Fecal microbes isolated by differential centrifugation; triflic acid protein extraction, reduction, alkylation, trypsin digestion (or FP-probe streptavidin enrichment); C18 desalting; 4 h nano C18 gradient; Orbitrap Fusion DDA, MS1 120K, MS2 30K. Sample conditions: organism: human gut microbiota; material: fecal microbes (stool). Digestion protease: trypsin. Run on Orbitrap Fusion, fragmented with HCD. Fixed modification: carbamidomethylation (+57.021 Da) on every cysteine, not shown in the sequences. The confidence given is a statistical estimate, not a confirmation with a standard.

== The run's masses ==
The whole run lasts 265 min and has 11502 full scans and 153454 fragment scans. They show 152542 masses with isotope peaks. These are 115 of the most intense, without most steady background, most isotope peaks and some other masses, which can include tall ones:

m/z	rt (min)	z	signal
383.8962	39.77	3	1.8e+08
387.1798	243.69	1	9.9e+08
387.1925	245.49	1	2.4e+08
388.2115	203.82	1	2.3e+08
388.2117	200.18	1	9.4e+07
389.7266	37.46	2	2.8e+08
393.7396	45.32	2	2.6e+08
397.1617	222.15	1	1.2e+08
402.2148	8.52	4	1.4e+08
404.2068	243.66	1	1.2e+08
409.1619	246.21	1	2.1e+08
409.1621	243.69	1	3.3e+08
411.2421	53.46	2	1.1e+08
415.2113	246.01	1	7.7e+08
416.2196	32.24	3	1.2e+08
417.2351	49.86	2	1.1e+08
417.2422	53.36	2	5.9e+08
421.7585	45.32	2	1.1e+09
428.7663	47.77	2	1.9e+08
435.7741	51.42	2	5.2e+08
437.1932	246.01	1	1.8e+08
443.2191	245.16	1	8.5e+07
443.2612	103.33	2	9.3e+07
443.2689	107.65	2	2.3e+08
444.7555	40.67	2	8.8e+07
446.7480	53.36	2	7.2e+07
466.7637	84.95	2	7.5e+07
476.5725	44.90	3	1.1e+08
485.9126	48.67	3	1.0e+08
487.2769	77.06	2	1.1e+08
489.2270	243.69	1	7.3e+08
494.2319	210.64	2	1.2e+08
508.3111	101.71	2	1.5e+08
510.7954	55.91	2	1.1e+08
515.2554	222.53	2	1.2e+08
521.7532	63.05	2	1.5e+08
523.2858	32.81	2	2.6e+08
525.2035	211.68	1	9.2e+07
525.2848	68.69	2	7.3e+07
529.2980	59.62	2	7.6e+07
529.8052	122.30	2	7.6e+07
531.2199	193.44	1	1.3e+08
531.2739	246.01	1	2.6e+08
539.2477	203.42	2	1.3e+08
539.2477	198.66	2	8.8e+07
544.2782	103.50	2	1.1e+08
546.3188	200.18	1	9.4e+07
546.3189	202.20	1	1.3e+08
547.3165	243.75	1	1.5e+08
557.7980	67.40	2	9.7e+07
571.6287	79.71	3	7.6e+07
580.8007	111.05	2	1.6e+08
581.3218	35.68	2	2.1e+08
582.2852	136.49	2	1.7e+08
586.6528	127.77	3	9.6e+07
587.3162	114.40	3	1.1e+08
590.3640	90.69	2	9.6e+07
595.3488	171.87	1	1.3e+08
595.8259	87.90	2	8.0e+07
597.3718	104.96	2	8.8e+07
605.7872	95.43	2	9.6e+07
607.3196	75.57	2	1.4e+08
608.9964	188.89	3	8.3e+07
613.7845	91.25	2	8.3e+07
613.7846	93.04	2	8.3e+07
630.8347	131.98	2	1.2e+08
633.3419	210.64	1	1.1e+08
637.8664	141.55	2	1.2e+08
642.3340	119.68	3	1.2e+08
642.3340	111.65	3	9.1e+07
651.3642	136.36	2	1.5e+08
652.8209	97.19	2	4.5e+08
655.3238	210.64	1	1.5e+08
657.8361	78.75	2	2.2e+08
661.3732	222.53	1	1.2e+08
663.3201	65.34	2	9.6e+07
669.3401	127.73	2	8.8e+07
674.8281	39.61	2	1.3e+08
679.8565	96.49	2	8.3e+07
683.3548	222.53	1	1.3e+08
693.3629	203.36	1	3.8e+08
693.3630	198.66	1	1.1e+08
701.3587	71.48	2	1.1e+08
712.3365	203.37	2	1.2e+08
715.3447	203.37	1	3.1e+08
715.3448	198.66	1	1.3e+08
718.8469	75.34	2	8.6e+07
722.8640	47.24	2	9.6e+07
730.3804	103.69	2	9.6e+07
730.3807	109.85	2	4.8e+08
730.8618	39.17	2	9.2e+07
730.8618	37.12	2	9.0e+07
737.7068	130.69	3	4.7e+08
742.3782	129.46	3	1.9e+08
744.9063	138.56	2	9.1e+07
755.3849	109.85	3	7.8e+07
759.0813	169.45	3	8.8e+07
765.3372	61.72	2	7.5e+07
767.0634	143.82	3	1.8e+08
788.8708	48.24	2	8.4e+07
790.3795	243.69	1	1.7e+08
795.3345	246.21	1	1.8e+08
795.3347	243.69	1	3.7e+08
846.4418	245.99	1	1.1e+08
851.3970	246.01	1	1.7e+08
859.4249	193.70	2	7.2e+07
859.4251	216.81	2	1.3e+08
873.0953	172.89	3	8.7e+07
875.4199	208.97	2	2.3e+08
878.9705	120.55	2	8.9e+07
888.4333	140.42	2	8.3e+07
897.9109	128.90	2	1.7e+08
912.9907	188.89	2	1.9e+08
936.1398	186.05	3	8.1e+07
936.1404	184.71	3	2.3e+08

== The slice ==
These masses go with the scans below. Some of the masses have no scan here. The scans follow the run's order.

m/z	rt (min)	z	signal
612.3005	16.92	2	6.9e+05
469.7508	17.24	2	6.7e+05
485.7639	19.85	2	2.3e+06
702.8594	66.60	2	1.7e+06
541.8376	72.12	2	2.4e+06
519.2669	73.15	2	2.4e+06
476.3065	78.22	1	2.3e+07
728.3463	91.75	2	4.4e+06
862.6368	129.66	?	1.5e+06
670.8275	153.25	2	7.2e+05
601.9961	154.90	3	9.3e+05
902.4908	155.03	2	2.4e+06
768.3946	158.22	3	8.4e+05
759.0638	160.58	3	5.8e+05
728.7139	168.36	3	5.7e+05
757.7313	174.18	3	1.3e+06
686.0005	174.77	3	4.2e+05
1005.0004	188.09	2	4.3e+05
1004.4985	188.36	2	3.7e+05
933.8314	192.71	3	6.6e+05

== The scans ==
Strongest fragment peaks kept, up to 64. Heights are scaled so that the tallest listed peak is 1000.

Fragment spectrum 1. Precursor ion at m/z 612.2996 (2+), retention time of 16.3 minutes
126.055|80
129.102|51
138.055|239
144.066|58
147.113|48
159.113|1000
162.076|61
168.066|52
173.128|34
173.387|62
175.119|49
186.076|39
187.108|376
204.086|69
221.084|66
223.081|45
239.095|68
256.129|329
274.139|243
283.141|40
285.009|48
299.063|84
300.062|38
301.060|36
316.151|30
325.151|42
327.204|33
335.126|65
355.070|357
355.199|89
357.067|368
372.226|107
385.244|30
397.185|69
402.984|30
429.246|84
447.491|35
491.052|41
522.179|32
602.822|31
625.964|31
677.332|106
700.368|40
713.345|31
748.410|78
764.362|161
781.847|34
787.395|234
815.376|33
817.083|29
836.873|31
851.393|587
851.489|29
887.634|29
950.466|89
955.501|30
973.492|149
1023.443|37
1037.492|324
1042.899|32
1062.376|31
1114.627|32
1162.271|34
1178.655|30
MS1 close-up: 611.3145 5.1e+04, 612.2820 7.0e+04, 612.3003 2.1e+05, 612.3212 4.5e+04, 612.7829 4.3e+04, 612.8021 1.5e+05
Proposed sequence: SVSVSSTM(ox)GPGAK
Chance of being right: 99%
Other candidates: nothing close
Fragment ions: 129.102: y1-H2O, 147.113: y1, 159.113: a2, 187.108: b2, 256.129: b3-H2O, 274.139: b3, 283.141: int. GPGA, 355.199: b4-H2O, 372.226: y4, 429.246: y5, 677.332: y7, 700.368: y8-CH4SO, 764.362: y8, 787.395: y9-CH4SO, 851.393: y9, 950.466: y10, 973.492: y11-CH4SO, 1037.492: y11

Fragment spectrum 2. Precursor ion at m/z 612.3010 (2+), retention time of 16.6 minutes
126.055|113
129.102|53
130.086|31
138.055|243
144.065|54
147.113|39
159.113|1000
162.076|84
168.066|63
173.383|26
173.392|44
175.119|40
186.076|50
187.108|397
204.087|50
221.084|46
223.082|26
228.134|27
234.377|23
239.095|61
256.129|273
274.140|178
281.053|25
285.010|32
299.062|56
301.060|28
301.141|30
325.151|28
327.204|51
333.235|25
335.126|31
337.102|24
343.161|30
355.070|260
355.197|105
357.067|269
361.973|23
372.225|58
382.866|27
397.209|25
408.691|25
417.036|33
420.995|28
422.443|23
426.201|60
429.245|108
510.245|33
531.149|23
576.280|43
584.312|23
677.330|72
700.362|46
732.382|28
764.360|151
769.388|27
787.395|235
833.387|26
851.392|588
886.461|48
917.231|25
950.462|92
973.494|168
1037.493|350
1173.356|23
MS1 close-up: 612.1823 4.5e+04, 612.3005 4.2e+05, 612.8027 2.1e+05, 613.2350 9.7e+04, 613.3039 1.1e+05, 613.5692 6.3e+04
Same precursor as scan 1 and at about the same time. The peaks in common include scan 1's y1, y4, y5, y7, y8, y9, y10 and y11.
Proposed sequence: SVSVSSTM(ox)GPGAK
Chance of being right: 99%
Other candidates: nothing close
Fragment ions: 129.102: y1-H2O, 130.086: y1-NH3, 147.113: y1, 159.113: a2, 187.108: b2, 256.129: b3-H2O, 274.140: b3, 355.197: b4-H2O, 372.225: y4, 426.201: y9++, 429.245: y5, 510.245: y11-H2O++, 576.280: y6, 677.330: y7, 700.362: y8-CH4SO, 764.360: y8, 787.395: y9-CH4SO, 833.387: y9-H2O, 851.392: y9, 886.461: y10-CH4SO, 950.462: y10, 973.494: y11-CH4SO, 1037.493: y11

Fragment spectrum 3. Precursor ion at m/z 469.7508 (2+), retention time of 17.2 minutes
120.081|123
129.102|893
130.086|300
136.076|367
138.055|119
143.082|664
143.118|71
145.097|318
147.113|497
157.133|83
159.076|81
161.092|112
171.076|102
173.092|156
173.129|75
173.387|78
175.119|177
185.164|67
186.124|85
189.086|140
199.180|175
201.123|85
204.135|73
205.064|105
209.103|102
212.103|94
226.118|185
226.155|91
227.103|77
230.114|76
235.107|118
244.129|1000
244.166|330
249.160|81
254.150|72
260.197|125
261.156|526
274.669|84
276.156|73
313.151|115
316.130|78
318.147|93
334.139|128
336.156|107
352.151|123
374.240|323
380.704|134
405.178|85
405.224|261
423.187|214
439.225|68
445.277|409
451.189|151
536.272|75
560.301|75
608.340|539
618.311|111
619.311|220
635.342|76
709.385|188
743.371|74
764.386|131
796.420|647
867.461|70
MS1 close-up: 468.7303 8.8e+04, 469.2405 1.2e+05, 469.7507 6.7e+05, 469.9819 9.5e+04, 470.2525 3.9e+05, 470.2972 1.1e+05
Proposed sequence: AASTYALNK
Chance of being right: 99%
Other candidates: nothing close
Fragment ions: 129.102: y1-H2O, 130.086: y1-NH3, 136.076: Y immonium, 143.082: b2, 147.113: y1, 159.076: int. AS, 161.092: int. ST-CO, 171.076: int. ST-H2O, 189.086: int. ST, 212.103: b3-H2O, 230.114: b3, 235.107: int. YA, 244.129: y2-NH3, 261.156: y2, 313.151: b4-H2O, 318.147: int. TYA-H2O, 334.139: int. STY-H2O, 336.156: int. TYA, 352.151: int. STY, 374.240: y3, 423.187: int. ASTY, 445.277: y4, 608.340: y5, 709.385: y6, 796.420: y7, 867.461: y8

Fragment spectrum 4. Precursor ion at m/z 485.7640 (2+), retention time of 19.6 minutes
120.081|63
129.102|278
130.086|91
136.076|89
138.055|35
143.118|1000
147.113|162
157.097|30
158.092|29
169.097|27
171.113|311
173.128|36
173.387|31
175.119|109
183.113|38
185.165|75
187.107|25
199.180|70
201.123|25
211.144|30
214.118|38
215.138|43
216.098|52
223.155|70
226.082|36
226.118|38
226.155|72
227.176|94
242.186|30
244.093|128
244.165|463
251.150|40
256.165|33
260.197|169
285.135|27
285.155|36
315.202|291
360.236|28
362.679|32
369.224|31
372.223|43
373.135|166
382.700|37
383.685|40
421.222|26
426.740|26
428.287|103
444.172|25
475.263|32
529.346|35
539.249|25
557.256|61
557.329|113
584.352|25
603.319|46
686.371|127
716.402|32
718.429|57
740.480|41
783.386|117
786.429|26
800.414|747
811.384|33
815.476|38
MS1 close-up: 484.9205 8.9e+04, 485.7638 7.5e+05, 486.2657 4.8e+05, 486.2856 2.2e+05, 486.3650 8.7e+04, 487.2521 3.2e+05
Proposed sequence: AVNEEIAPK
Chance of being right: 99%
Other candidates: nothing close
Fragment ions: 129.102: y1-H2O, 130.086: y1-NH3, 143.118: a2, 147.113: y1, 169.097: int. AP, 171.113: b2, 214.118: int. VN, 216.098: int. NE-CO, 226.082: int. NE-H2O, 226.155: y2-H2O, 244.093: int. NE, 244.165: y2, 285.155: b3, 315.202: y3, 373.135: int. NEE, 428.287: y4, 557.329: y5, 686.371: y6, 783.386: y7-NH3, 800.414: y7

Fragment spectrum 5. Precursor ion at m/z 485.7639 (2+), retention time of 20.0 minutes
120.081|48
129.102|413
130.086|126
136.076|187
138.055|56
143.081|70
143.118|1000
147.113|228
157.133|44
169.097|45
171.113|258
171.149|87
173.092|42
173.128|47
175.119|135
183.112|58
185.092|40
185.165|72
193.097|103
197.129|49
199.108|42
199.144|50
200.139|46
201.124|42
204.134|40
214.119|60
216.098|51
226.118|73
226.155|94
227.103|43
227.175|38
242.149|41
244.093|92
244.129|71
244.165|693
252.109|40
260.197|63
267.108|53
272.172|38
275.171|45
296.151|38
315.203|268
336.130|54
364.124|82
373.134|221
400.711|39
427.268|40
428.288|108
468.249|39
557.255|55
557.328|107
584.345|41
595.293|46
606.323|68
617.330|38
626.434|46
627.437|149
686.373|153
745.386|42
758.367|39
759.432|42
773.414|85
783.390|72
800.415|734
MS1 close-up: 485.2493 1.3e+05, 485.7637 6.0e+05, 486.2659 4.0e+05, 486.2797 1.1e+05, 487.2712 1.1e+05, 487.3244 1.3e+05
The same precursor as scan 4 and at about the same time. The peaks in common include that scan's b2, y1, y2, y3, y4, y5, y6 and y7.
Proposed sequence: AVNEEIAPK
Chance of being right: 99%
Other candidates: nothing close
Fragment ions: 129.102: y1-H2O, 130.086: y1-NH3, 143.118: a2, 147.113: y1, 169.097: int. AP, 171.113: b2, 214.119: int. VN, 216.098: int. NE-CO, 226.155: y2-H2O, 244.093: int. NE, 244.165: y2, 315.203: y3, 373.134: int. NEE, 400.711: y7++, 428.288: y4, 557.328: y5, 686.373: y6, 783.390: y7-NH3, 800.415: y7

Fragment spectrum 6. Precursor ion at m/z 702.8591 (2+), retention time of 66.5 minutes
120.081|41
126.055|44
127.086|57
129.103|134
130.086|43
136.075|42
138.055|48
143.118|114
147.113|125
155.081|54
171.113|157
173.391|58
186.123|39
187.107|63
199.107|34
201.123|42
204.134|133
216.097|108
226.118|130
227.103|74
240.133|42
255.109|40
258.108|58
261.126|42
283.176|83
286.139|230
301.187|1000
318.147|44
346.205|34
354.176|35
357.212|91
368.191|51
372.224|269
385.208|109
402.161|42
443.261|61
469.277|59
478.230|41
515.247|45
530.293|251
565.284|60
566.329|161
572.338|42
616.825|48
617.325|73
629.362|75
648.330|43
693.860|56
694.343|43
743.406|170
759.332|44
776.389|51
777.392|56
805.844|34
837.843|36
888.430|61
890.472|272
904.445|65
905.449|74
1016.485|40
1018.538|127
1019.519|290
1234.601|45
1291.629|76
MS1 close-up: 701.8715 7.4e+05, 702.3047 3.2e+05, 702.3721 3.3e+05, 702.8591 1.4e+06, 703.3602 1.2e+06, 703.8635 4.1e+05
Proposed sequence: LGGLQPGQDRWR with a sodium ion in place of a proton (+21.982 Da) (unlocalised)
Chance of being right: 40%
Other candidates: IGDIDM(ox)IQNELK (prob. 10%); another sequence or form (prob. 50%)
The fragments do not clearly separate these candidates.
Fragment ions (best match): 143.118: a2, 171.113: b2, 469.277: b5, 566.329: b6, 693.860: precursor-H2O++, 694.343: precursor-NH3++, 1234.601: y10, 1291.629: y11

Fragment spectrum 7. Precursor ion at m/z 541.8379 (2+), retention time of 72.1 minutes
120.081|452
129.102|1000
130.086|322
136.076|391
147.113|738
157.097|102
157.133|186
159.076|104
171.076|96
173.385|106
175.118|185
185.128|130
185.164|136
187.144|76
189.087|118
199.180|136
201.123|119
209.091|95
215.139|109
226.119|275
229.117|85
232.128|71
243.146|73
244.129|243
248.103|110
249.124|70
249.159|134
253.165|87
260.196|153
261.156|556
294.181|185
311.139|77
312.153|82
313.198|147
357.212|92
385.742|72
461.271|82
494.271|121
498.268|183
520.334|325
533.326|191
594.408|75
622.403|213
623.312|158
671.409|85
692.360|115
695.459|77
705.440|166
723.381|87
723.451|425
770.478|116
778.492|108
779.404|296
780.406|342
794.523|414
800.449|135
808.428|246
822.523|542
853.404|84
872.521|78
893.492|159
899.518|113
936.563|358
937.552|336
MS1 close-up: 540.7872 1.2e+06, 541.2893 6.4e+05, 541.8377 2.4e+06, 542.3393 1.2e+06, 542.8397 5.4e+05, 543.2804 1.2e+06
Proposed sequence: (carb)-IRPVLTVNK
Chance of being right: 80%
Other candidates: another sequence or form (prob. 20%)
Fragment ions: 129.102: a1, 130.086: y1-NH3, 147.113: y1, 157.097: b1, 187.144: int. LT-CO, 201.123: int. TV, 215.139: int. LT, 243.146: y2-H2O, 244.129: y2-NH3, 261.156: y2, 313.198: b2, 385.742: y7++, 461.271: y4, 533.326: precursor-NH3++, 594.408: a5, 622.403: b5, 695.459: a6, 705.440: b6-H2O, 723.451: b6, 770.478: y7, 794.523: a7, 822.523: b7, 936.563: b8

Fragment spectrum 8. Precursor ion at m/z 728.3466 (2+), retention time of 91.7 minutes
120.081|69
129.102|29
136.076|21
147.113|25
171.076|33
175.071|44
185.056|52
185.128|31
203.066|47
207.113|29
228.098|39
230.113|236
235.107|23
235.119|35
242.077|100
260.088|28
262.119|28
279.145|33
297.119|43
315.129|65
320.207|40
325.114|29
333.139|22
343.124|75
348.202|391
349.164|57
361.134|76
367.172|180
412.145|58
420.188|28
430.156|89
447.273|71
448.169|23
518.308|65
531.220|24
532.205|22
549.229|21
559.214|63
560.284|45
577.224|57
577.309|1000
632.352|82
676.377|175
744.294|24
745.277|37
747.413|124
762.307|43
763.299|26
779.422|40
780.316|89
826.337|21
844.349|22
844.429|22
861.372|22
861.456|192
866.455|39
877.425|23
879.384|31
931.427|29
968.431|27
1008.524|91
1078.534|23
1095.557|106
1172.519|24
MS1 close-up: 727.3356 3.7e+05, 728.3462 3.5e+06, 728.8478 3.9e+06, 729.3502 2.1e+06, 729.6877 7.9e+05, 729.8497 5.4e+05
Proposed sequence: DSGTSFNAVPLHPN
Chance of being right: 99%
Other candidates: nothing close
Fragment ions: 120.081: F immonium, 175.071: a2, 185.056: b2-H2O, 203.066: b2, 207.113: int. SF-CO, 230.113: y2, 235.107: int. SF, 235.119: int. HP, 242.077: b3-H2O, 260.088: b3, 262.119: int. FN, 333.139: a4, 343.124: b4-H2O, 348.202: int. PLH, 349.164: y3-H2O, 361.134: b4, 367.172: y3, 420.188: int. SFNA, 430.156: b5-H2O, 447.273: int. VPLH, 448.169: b5, 560.284: y5-NH3, 577.224: b6-H2O, 577.309: y5, 676.377: y6, 747.413: y7, 762.307: b8-H2O, 780.316: b8, 844.429: y8-NH3, 861.372: b9-H2O, 861.456: y8, 879.384: b9, 1008.524: y9, 1078.534: y10-NH3, 1095.557: y10

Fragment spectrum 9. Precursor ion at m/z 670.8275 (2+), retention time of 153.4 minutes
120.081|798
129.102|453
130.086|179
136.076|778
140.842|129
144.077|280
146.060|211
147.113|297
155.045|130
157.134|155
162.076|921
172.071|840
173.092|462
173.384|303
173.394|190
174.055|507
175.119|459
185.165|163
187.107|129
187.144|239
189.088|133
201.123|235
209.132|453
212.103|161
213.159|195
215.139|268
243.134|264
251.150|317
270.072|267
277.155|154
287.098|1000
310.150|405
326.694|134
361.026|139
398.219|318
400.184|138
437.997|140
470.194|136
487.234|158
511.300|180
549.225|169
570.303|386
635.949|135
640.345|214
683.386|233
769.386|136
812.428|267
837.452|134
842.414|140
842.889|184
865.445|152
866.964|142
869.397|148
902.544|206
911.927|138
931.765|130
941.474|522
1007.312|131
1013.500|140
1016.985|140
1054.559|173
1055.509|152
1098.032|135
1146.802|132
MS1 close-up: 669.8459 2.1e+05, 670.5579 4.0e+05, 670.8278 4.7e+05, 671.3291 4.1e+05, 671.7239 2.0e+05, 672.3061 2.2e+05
Proposed sequence: NGDLEEIFLHPG
Chance of being right: 99%
Other candidates: nothing close
Fragment ions: 120.081: F immonium, 144.077: a2, 155.045: b2-NH3, 172.071: b2, 173.092: y2, 270.072: b3-NH3, 287.098: b3, 310.150: y3, 398.219: int. FLH, 400.184: b4, 511.300: int. IFLH, 570.303: y5, 683.386: y6, 812.428: y7, 941.474: y8, 1013.500: b9-H2O, 1054.559: y9

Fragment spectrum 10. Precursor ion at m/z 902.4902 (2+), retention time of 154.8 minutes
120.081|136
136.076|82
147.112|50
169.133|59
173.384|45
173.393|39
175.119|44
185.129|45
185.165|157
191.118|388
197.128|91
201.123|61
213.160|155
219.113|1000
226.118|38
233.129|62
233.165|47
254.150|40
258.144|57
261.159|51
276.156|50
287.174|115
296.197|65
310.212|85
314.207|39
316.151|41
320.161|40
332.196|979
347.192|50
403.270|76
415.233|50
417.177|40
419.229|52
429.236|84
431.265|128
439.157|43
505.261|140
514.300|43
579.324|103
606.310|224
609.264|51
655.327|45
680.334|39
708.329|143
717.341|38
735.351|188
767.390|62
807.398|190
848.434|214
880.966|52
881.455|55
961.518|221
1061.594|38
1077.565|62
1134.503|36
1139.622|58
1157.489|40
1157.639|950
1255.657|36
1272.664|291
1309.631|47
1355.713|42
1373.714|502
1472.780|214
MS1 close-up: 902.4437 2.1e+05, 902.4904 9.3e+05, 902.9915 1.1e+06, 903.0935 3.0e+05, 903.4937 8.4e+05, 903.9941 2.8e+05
Proposed sequence: AFIVTDPVLLETGTAEK
Chance of being right: 99%
Other candidates: nothing close
Fragment ions: 120.081: F immonium, 147.112: y1, 169.133: int. PV-CO, 185.165: int. IV-CO, 191.118: a2, 197.128: int. PV, 201.123: int. VT, 213.160: int. IV, 219.113: b2, 233.165: int. FI-CO, 258.144: y2-H2O, 261.159: int. FI, 276.156: y2, 296.197: int. IVT-H2O, 310.212: int. PVL, 314.207: int. IVT, 316.151: int. VTD, 332.196: b3, 347.192: y3, 403.270: a4, 429.236: int. IVTD, 431.265: b4, 505.261: y5, 514.300: b5-H2O, 579.324: y11++, 606.310: y6, 717.341: y7-H2O, 735.351: y7, 848.434: y8, 961.518: y9, 1139.622: y11-H2O, 1157.639: y11, 1272.664: y12, 1355.713: y13-H2O, 1373.714: y13, 1472.780: y14

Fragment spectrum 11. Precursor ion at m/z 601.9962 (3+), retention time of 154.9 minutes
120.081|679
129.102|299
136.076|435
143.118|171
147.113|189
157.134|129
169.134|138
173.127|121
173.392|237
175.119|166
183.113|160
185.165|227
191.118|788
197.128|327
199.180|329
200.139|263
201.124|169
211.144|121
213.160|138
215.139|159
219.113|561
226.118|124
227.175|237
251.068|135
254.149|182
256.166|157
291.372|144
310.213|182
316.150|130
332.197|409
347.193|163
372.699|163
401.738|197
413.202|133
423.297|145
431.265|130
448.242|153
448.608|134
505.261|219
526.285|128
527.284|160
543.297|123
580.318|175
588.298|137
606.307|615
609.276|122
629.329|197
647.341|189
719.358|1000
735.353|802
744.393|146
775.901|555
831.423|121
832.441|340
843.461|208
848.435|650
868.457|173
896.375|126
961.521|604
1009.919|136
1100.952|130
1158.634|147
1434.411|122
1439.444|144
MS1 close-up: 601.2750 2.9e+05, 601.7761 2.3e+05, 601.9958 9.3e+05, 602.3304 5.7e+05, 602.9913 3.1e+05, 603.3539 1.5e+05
Same neutral mass as scan 10, at another charge and at about the same time. Shared peaks include scan 10's b4, y1, y3, y5, y6, y7, y8 and y9.
Proposed sequence: AFIVTDPVLLETGTAEK
Chance of being right: 99%
Other candidates: nothing close
Fragment ions: 120.081: F immonium, 129.102: y1-H2O, 147.113: y1, 169.134: int. PV-CO, 173.127: int. VT-CO, 183.113: int. VT-H2O, 185.165: int. IV-CO, 191.118: a2, 197.128: int. PV, 199.180: int. LL-CO, 201.124: int. VT, 213.160: int. IV, 219.113: b2, 227.175: int. LL, 310.213: int. PVL, 316.150: int. VTD, 332.197: b3, 347.193: y3, 413.202: int. VTDP, 423.297: int. PVLL, 431.265: b4, 448.242: y4, 505.261: y5, 588.298: y6-H2O, 606.307: y6, 629.329: b6-H2O, 647.341: b6, 735.353: y7, 744.393: b7, 843.461: b8, 848.435: y8, 961.521: y9

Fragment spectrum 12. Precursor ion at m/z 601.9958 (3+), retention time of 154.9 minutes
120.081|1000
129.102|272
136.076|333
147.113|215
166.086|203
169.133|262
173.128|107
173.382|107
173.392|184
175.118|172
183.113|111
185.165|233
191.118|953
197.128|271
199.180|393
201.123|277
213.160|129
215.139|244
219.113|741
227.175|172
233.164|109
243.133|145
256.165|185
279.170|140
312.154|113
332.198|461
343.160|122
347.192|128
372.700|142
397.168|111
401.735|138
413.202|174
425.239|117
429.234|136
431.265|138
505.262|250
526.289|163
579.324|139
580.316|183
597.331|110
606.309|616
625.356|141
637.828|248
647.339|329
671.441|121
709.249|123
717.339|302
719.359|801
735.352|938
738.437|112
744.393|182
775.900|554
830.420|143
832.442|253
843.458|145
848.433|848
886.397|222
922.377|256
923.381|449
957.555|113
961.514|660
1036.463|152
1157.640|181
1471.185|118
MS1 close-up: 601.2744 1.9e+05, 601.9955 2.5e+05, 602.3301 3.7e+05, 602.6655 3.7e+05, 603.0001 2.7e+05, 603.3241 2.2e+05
Same neutral mass as scan 10, at another charge and at about the same time. Recurring here: that scan's y3, y5, y6, y7, y8, y9, y11 and y11++.
Proposed sequence: AFIVTDPVLLETGTAEK
Chance of being right: 99%
Other candidates: nothing close
Fragment ions: 120.081: F immonium, 129.102: y1-H2O, 147.113: y1, 169.133: int. PV-CO, 173.128: int. VT-CO, 183.113: int. VT-H2O, 185.165: int. IV-CO, 191.118: a2, 197.128: int. PV, 199.180: int. LL-CO, 201.123: int. VT, 213.160: int. IV, 215.139: int. LE-CO, 219.113: b2, 227.175: int. LL, 243.133: int. LE, 312.154: int. DPV, 332.198: b3, 347.192: y3, 413.202: int. VTDP, 425.239: int. DPVL, 429.234: int. IVTD, 431.265: b4, 505.262: y5, 579.324: y11++, 606.309: y6, 647.339: b6, 717.339: y7-H2O, 735.352: y7, 744.393: b7, 830.420: y8-H2O, 843.458: b8, 848.433: y8, 961.514: y9, 1157.640: y11

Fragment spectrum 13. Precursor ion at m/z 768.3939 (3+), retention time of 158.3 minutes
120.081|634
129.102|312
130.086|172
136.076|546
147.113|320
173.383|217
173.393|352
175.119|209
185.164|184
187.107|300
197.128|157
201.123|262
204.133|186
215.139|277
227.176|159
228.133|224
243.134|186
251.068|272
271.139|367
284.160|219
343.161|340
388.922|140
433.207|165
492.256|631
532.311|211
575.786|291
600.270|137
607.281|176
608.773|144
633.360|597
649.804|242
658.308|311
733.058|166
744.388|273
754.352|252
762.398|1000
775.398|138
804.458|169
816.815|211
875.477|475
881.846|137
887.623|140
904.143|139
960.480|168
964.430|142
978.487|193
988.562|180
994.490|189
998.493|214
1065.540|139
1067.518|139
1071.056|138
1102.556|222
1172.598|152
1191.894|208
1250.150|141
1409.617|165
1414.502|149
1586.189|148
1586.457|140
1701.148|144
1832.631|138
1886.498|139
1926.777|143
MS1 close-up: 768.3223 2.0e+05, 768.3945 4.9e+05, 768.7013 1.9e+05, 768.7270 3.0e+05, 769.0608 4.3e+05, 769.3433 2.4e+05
Proposed sequence: VGNLNTHLW(diox)TM(ox)LLETGGTIGK
Chance of being right: 80%
Other candidates: another sequence or form (prob. 20%)
Fragment ions: 129.102: a2, 130.086: y1-NH3, 147.113: y1, 187.107: y2-NH3, 197.128: int. TI-H2O, 201.123: y4-NH3++, 204.133: y2, 215.139: int. TI, 227.176: int. LL, 228.133: int. NL, 243.134: int. LE, 271.139: b3, 433.207: int. LW(diox)T, 532.311: y6, 575.786: b10-H2O++, 633.360: y7, 649.804: b11-NH3++, 658.308: b11++, 744.388: y8-H2O, 762.398: y8, 775.398: y14-H2O++, 875.477: y9, 960.480: y17++, 988.562: y10, 1065.540: y19-NH3++, 1067.518: b9, 1102.556: y20++

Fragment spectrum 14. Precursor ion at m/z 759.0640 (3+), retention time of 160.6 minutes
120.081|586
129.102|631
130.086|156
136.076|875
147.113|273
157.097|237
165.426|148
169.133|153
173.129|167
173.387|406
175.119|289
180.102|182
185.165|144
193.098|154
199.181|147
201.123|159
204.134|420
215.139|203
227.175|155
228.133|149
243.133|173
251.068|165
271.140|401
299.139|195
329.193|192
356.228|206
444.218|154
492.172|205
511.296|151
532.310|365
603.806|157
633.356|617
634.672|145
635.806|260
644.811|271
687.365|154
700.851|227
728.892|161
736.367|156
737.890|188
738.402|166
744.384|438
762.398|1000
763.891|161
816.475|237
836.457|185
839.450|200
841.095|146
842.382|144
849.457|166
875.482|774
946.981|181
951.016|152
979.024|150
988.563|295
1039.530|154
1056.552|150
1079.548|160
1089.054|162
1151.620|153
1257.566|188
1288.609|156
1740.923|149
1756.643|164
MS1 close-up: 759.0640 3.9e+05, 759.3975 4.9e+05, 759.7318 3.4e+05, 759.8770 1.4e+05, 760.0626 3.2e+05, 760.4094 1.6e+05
Proposed sequence: VGNLNTHLW(kyn)TM(ox)LLETGGTIGK
Chance of being right: 90%
Other candidates: nothing close
Fragment ions: 129.102: a2, 130.086: y1-NH3, 147.113: y1, 157.097: b2, 199.181: int. LL-CO, 201.123: y4-NH3++, 204.134: y2, 215.139: int. TI, 227.175: int. LL, 228.133: int. NL, 243.133: int. LE, 271.140: b3, 532.310: y6, 633.356: y7, 700.851: b12++, 736.367: b7, 744.384: y8-H2O, 762.398: y8, 849.457: b8, 875.482: y9, 988.563: y10, 1039.530: b9, 1079.548: y20-H2O++

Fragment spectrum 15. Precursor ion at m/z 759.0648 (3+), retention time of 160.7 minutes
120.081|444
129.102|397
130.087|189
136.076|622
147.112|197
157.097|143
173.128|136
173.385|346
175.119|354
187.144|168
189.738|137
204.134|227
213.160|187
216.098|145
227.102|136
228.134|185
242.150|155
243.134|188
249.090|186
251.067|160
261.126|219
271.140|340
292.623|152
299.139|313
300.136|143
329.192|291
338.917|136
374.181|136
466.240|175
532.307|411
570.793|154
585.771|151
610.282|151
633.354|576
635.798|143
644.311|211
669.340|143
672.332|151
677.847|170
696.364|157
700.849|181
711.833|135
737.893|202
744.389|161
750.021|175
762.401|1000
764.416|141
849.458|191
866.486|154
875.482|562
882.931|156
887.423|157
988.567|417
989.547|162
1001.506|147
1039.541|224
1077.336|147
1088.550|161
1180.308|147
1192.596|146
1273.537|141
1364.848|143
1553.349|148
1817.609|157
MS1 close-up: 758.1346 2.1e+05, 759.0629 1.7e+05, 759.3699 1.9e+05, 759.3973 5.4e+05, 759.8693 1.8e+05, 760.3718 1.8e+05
Same precursor as scan 14 and at about the same time. The peaks in common include scan 14's b12++, y1, y2, y6, y7, y8, y9 and y10.
Proposed sequence: VGNLNTHLW(kyn)TM(ox)LLETGGTIGK
Chance of being right: 90%
Other candidates: nothing close
Fragment ions: 129.102: a2, 130.087: y1-NH3, 147.112: y1, 157.097: b2, 204.134: y2, 216.098: int. NT, 228.134: int. NL, 243.134: int. LE, 249.090: int. TM(ox), 261.126: int. M(ox)L, 271.140: b3, 466.240: int. LNTH, 532.307: y6, 570.793: b10++, 633.354: y7, 635.798: b11-NH3++, 644.311: b11++, 700.849: b12++, 744.389: y8-H2O, 762.401: y8, 849.458: b8, 875.482: y9, 988.567: y10, 1088.550: y20++

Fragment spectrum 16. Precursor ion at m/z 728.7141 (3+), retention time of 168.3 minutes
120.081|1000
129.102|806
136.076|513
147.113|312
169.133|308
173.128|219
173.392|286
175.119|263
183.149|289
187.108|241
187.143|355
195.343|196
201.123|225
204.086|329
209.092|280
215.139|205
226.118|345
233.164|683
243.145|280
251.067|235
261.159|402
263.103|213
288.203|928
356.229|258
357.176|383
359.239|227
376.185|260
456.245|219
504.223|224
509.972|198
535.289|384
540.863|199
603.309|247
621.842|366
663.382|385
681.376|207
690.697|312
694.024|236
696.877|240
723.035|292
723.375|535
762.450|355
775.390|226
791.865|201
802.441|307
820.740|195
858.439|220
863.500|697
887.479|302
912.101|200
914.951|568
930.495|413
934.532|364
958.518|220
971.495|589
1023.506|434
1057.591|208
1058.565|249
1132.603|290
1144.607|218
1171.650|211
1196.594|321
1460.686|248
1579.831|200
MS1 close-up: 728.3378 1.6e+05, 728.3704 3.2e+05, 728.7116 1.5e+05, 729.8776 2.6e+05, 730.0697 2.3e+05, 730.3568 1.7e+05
Proposed sequence: NKLNDLEDALQQAKEDLAR
Chance of being right: 99%
Other candidates: nothing close
Fragment ions: 175.119: y1, 226.118: b2-NH3, 243.145: b2, 356.229: b3, 359.239: y3, 456.245: int. LNDL, 603.309: y5, 621.842: y11++, 690.697: y18+++, 723.035: precursor-NH3+++, 723.375: precursor-NH3+++ M+1, 802.441: y7, 914.951: y16++, 930.495: y8, 971.495: y17++, 1058.565: y9, 1171.650: y10

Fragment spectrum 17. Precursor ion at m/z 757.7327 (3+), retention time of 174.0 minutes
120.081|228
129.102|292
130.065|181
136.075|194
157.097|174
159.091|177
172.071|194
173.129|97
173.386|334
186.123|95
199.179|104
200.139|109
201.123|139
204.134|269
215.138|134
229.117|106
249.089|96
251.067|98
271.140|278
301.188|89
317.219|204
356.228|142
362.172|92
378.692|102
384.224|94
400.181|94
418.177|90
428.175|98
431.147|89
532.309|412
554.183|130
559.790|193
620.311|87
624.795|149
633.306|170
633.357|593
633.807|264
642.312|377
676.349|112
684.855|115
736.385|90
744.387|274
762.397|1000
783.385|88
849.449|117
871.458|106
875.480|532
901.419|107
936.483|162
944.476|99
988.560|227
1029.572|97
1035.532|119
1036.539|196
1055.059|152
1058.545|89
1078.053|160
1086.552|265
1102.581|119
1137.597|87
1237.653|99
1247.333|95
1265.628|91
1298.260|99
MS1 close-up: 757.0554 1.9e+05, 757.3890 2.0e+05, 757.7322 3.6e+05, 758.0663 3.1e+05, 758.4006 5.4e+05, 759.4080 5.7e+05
Compared with scan 14, the neutral mass is about 3.99 Da lighter. The peaks in common include scan 14's b3, b8, y2, y6, y7, y8, y9 and y10. Shifted by that mass: scan 14's b9 to 1035.532.
Proposed sequence: VGNLNTHLWTM(ox)LLETGGTIGK
Chance of being right: 99%
Other candidates: nothing close
Fragment ions: 129.102: a2, 157.097: b2, 159.091: W immonium, 172.071: int. GN, 186.123: y2-H2O, 201.123: y4-NH3++, 204.134: y2, 215.138: int. TI, 249.089: int. TM(ox), 271.140: b3, 317.219: y3, 356.228: a4, 362.172: int. TM(ox)L, 384.224: b4, 532.309: y6, 559.790: b10-H2O++, 633.306: b11-H2O++, 633.357: y7, 633.807: b11-NH3++, 642.312: b11++, 744.387: y8-H2O, 762.397: y8, 849.449: b8, 875.480: y9, 944.476: y17++, 988.560: y10, 1035.532: b9, 1078.053: y20-NH3++, 1086.552: y20++

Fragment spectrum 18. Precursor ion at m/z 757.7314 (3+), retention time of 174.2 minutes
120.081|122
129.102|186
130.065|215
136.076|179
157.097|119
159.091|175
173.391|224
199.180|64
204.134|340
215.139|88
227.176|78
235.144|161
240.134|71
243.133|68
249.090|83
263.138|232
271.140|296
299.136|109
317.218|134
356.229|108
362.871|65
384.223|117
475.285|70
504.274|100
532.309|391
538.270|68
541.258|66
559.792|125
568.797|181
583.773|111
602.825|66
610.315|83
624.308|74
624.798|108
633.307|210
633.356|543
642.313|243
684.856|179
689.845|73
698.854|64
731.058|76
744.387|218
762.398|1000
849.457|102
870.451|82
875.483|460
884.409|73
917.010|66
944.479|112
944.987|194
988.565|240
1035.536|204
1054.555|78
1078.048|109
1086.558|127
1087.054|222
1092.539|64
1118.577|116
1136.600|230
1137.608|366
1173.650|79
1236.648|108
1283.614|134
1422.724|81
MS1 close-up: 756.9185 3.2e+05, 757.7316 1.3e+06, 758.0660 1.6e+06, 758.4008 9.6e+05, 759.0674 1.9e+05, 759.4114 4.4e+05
Same precursor as scan 17 and at about the same time. Shared peaks include that scan's y3, y6, y7, y8, y9, y10, y17++ and y20++.
Proposed sequence: VGNLNTHLWTM(ox)LLETGGTIGK
Chance of being right: 99%
Other candidates: nothing close
Fragment ions: 129.102: a2, 157.097: b2, 159.091: W immonium, 199.180: int. LL-CO, 204.134: y2, 215.139: int. TI, 227.176: int. LL, 243.133: int. LE, 249.090: int. TM(ox), 271.140: b3, 317.218: y3, 356.229: a4, 384.223: b4, 475.285: y5, 532.309: y6, 559.792: b10-H2O++, 568.797: b10++, 610.315: y12-NH3++, 633.307: b11-H2O++, 633.356: y7, 642.313: b11++, 689.845: b12-H2O++, 698.854: b12++, 744.387: y8-H2O, 762.398: y8, 849.457: b8, 875.483: y9, 944.479: y17++, 944.987: y17++ M+1, 988.565: y10, 1035.536: b9, 1054.555: y20-CH4SO++, 1078.048: y20-NH3++, 1086.558: y20++, 1087.054: y20++ M+1, 1118.577: b10-H2O, 1236.648: y12, 1283.614: b11, 1422.724: y13

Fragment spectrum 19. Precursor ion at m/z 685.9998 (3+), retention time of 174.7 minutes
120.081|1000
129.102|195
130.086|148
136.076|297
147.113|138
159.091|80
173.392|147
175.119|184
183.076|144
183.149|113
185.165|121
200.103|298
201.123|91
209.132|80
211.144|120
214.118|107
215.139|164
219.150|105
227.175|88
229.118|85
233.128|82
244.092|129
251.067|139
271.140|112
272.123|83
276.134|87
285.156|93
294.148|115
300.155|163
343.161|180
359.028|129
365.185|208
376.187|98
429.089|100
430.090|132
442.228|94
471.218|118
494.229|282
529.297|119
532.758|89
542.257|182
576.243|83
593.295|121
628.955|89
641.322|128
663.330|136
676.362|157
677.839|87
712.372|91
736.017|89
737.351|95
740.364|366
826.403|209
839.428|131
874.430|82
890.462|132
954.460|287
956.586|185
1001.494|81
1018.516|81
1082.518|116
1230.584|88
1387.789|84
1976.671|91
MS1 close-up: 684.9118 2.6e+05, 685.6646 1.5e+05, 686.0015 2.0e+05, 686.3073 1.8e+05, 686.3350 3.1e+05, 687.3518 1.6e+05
Proposed sequence: AQAEAAVNAFQDVFVEAM(ox)K with an M+1 precursor
Chance of being right: 99%
Other candidates: nothing close
Fragment ions: 120.081: F immonium, 129.102: y1-H2O, 130.086: y1-NH3, 147.113: y1, 183.076: b2-NH3, 200.103: b2, 201.123: int. VE-CO, 214.118: int. VN, 229.118: int. VE, 244.092: int. QD, 271.140: b3, 272.123: int. AEA, 276.134: int. FQ, 285.156: int. AVN, 294.148: y2, 300.155: int. VEA, 343.161: int. QDV, 365.185: y3, 376.187: int. FVE, 471.218: b5, 494.229: y4, 529.297: y5-CH4SO, 532.758: y9-H2O++, 542.257: b6, 593.295: y5, 641.322: b7, 676.362: y6-CH4SO, 737.351: b8-H2O, 740.364: y6, 826.403: b9, 839.428: y7, 890.462: y8-CH4SO, 954.460: y8, 1018.516: y9-CH4SO, 1082.518: y9

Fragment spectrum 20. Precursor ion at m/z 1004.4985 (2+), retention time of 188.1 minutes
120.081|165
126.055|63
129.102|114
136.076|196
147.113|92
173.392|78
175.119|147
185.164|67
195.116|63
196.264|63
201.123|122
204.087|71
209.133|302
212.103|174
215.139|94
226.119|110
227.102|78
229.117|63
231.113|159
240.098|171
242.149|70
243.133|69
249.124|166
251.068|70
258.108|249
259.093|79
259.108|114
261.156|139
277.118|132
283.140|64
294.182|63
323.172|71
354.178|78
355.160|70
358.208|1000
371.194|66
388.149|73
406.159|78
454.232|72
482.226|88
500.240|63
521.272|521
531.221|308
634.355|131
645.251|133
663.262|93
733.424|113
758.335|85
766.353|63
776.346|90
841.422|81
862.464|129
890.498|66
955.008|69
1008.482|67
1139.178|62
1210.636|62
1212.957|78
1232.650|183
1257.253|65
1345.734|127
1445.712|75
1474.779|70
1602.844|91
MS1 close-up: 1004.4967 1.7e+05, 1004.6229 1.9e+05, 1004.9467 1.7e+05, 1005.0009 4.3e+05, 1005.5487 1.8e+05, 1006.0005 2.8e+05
Proposed sequence: EFEQEIEQLEVLYPNK
Chance of being right: 99%
Other candidates: nothing close
Fragment ions: 120.081: F immonium, 129.102: y1-H2O, 136.076: Y immonium, 147.113: y1, 201.123: int. EV-CO, 212.103: int. PN, 215.139: int. EI-CO, 229.117: int. EV, 240.098: int. EQ-H2O, 242.149: int. QL, 243.133: int. EI, 249.124: a2, 258.108: int. EQ, 259.108: b2-H2O, 261.156: y2, 277.118: b2, 358.208: y3, 371.194: int. QEI, 388.149: b3-H2O, 406.159: b3, 521.272: y4, 634.355: y5, 645.251: b5-H2O, 663.262: b5, 733.424: y6, 758.335: b6-H2O, 776.346: b6, 862.464: y7, 1232.650: y10, 1345.734: y11, 1474.779: y12, 1602.844: y13

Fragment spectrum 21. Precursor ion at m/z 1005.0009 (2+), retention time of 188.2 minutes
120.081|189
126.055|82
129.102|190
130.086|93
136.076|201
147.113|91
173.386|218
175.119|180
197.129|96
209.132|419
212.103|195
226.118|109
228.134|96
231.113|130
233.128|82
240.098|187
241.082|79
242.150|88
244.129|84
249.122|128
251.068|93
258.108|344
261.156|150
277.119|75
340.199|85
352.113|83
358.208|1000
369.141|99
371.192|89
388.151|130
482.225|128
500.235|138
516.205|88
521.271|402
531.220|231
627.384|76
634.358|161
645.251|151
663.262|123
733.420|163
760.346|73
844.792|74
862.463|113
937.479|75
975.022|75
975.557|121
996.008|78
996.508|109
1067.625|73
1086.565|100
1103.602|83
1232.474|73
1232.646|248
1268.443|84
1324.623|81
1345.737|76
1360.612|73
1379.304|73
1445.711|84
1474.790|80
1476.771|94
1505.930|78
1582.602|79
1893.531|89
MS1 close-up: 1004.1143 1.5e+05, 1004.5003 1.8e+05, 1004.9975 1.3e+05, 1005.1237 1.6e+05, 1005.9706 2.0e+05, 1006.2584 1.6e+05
Proposed sequence: EFEQEIEQLEVLYPNK with an M+1 precursor
Chance of being right: 99%
Other candidates: nothing close
Fragment ions: 120.081: F immonium, 129.102: y1-H2O, 130.086: y1-NH3, 136.076: Y immonium, 147.113: y1, 212.103: int. PN, 240.098: int. EQ-H2O, 242.150: int. QL, 244.129: y2-NH3, 249.122: a2, 258.108: int. EQ, 261.156: y2, 277.119: b2, 340.199: y3-H2O, 358.208: y3, 371.192: int. QEI, 388.151: b3-H2O, 500.235: int. EQEI, 516.205: b4-H2O, 521.271: y4, 634.358: y5, 645.251: b5-H2O, 663.262: b5, 733.420: y6, 862.463: y7, 975.557: y8, 1086.565: y9-NH3, 1103.602: y9, 1232.646: y10, 1345.737: y11, 1474.790: y12

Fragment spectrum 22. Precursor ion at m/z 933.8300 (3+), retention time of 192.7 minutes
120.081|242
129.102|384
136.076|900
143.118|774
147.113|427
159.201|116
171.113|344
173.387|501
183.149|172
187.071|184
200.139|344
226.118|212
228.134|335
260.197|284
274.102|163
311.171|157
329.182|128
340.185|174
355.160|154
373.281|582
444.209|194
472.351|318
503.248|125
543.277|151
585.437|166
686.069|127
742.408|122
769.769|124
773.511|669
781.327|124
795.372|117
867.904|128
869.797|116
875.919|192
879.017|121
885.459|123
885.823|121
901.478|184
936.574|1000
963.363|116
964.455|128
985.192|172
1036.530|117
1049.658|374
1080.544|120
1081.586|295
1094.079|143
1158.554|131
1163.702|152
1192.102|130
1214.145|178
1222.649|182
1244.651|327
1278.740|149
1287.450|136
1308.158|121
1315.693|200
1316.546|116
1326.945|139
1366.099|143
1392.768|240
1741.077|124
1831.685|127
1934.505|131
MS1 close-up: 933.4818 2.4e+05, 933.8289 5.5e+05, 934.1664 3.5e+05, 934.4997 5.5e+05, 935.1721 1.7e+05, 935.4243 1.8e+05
Proposed sequence: AVGESVAKPIEYYDNNLYSTLVLLK
Chance of being right: 99%
Other candidates: nothing close
Fragment ions: 129.102: y1-H2O, 136.076: Y immonium, 143.118: a2, 147.113: y1, 171.113: b2, 187.071: int. GE, 200.139: a3, 228.134: b3, 260.197: y2, 274.102: int. GES, 340.185: int. PIE, 373.281: y3, 444.209: b5, 472.351: y4, 503.248: int. PIEY, 543.277: b6, 585.437: y5, 742.408: b8, 773.511: y7, 875.919: b16++, 936.574: y8, 1049.658: y9, 1081.586: b11, 1163.702: y10, 1244.651: b12, 1392.768: y12

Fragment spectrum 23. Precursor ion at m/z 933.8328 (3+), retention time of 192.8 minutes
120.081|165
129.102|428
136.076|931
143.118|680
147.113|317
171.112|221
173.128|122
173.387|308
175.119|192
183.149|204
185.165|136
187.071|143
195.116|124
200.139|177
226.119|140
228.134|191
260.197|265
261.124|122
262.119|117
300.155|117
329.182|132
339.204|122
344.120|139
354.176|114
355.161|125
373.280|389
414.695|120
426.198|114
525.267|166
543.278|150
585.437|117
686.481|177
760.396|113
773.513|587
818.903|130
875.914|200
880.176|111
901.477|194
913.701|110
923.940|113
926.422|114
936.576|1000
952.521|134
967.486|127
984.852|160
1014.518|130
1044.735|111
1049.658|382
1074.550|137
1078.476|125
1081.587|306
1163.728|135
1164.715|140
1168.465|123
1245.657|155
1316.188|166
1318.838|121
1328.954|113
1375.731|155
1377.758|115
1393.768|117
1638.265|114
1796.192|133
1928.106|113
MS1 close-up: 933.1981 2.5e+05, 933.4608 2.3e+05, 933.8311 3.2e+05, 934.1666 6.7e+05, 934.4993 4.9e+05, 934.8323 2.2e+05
Same precursor as scan 22 and at about the same time. Recurring here: scan 22's b16++, y1, y2, y3, y5, y7, y8 and y9.
Proposed sequence: AVGESVAKPIEYYDNNLYSTLVLLK
Chance of being right: 99%
Other candidates: nothing close
Fragment ions: 129.102: y1-H2O, 136.076: Y immonium, 143.118: a2, 147.113: y1, 171.112: b2, 187.071: int. GE, 200.139: a3, 228.134: b3, 260.197: y2, 344.120: int. DNN, 373.280: y3, 426.198: b5-H2O, 525.267: b6-H2O, 543.278: b6, 585.437: y5, 686.481: y6, 773.513: y7, 818.903: b15++, 875.914: b16++, 923.940: b17-NH3++, 936.576: y8, 1049.658: y9, 1081.587: b11

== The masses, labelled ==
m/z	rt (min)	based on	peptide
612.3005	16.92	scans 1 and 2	SVSVSSTM(ox)GPGAK
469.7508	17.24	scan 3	AASTYALNK
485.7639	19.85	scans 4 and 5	AVNEEIAPK
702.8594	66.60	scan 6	LGGLQPGQDRWR with a sodium ion in place of a proton (+21.982 Da) (unlocalised) (only a guess)
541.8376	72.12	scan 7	(carb)-IRPVLTVNK (uncertain)
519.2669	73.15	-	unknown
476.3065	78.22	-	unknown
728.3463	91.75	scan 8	DSGTSFNAVPLHPN
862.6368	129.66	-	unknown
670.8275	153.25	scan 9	NGDLEEIFLHPG
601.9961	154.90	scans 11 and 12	AFIVTDPVLLETGTAEK
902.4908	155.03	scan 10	AFIVTDPVLLETGTAEK
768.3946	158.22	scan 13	VGNLNTHLW(diox)TM(ox)LLETGGTIGK (uncertain)
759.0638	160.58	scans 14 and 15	VGNLNTHLW(kyn)TM(ox)LLETGGTIGK
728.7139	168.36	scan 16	NKLNDLEDALQQAKEDLAR
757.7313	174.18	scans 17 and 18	VGNLNTHLWTM(ox)LLETGGTIGK
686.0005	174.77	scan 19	AQAEAAVNAFQDVFVEAM(ox)K with an M+1 precursor
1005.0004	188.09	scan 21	EFEQEIEQLEVLYPNK with an M+1 precursor
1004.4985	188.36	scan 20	EFEQEIEQLEVLYPNK
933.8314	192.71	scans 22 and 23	AVGESVAKPIEYYDNNLYSTLVLLK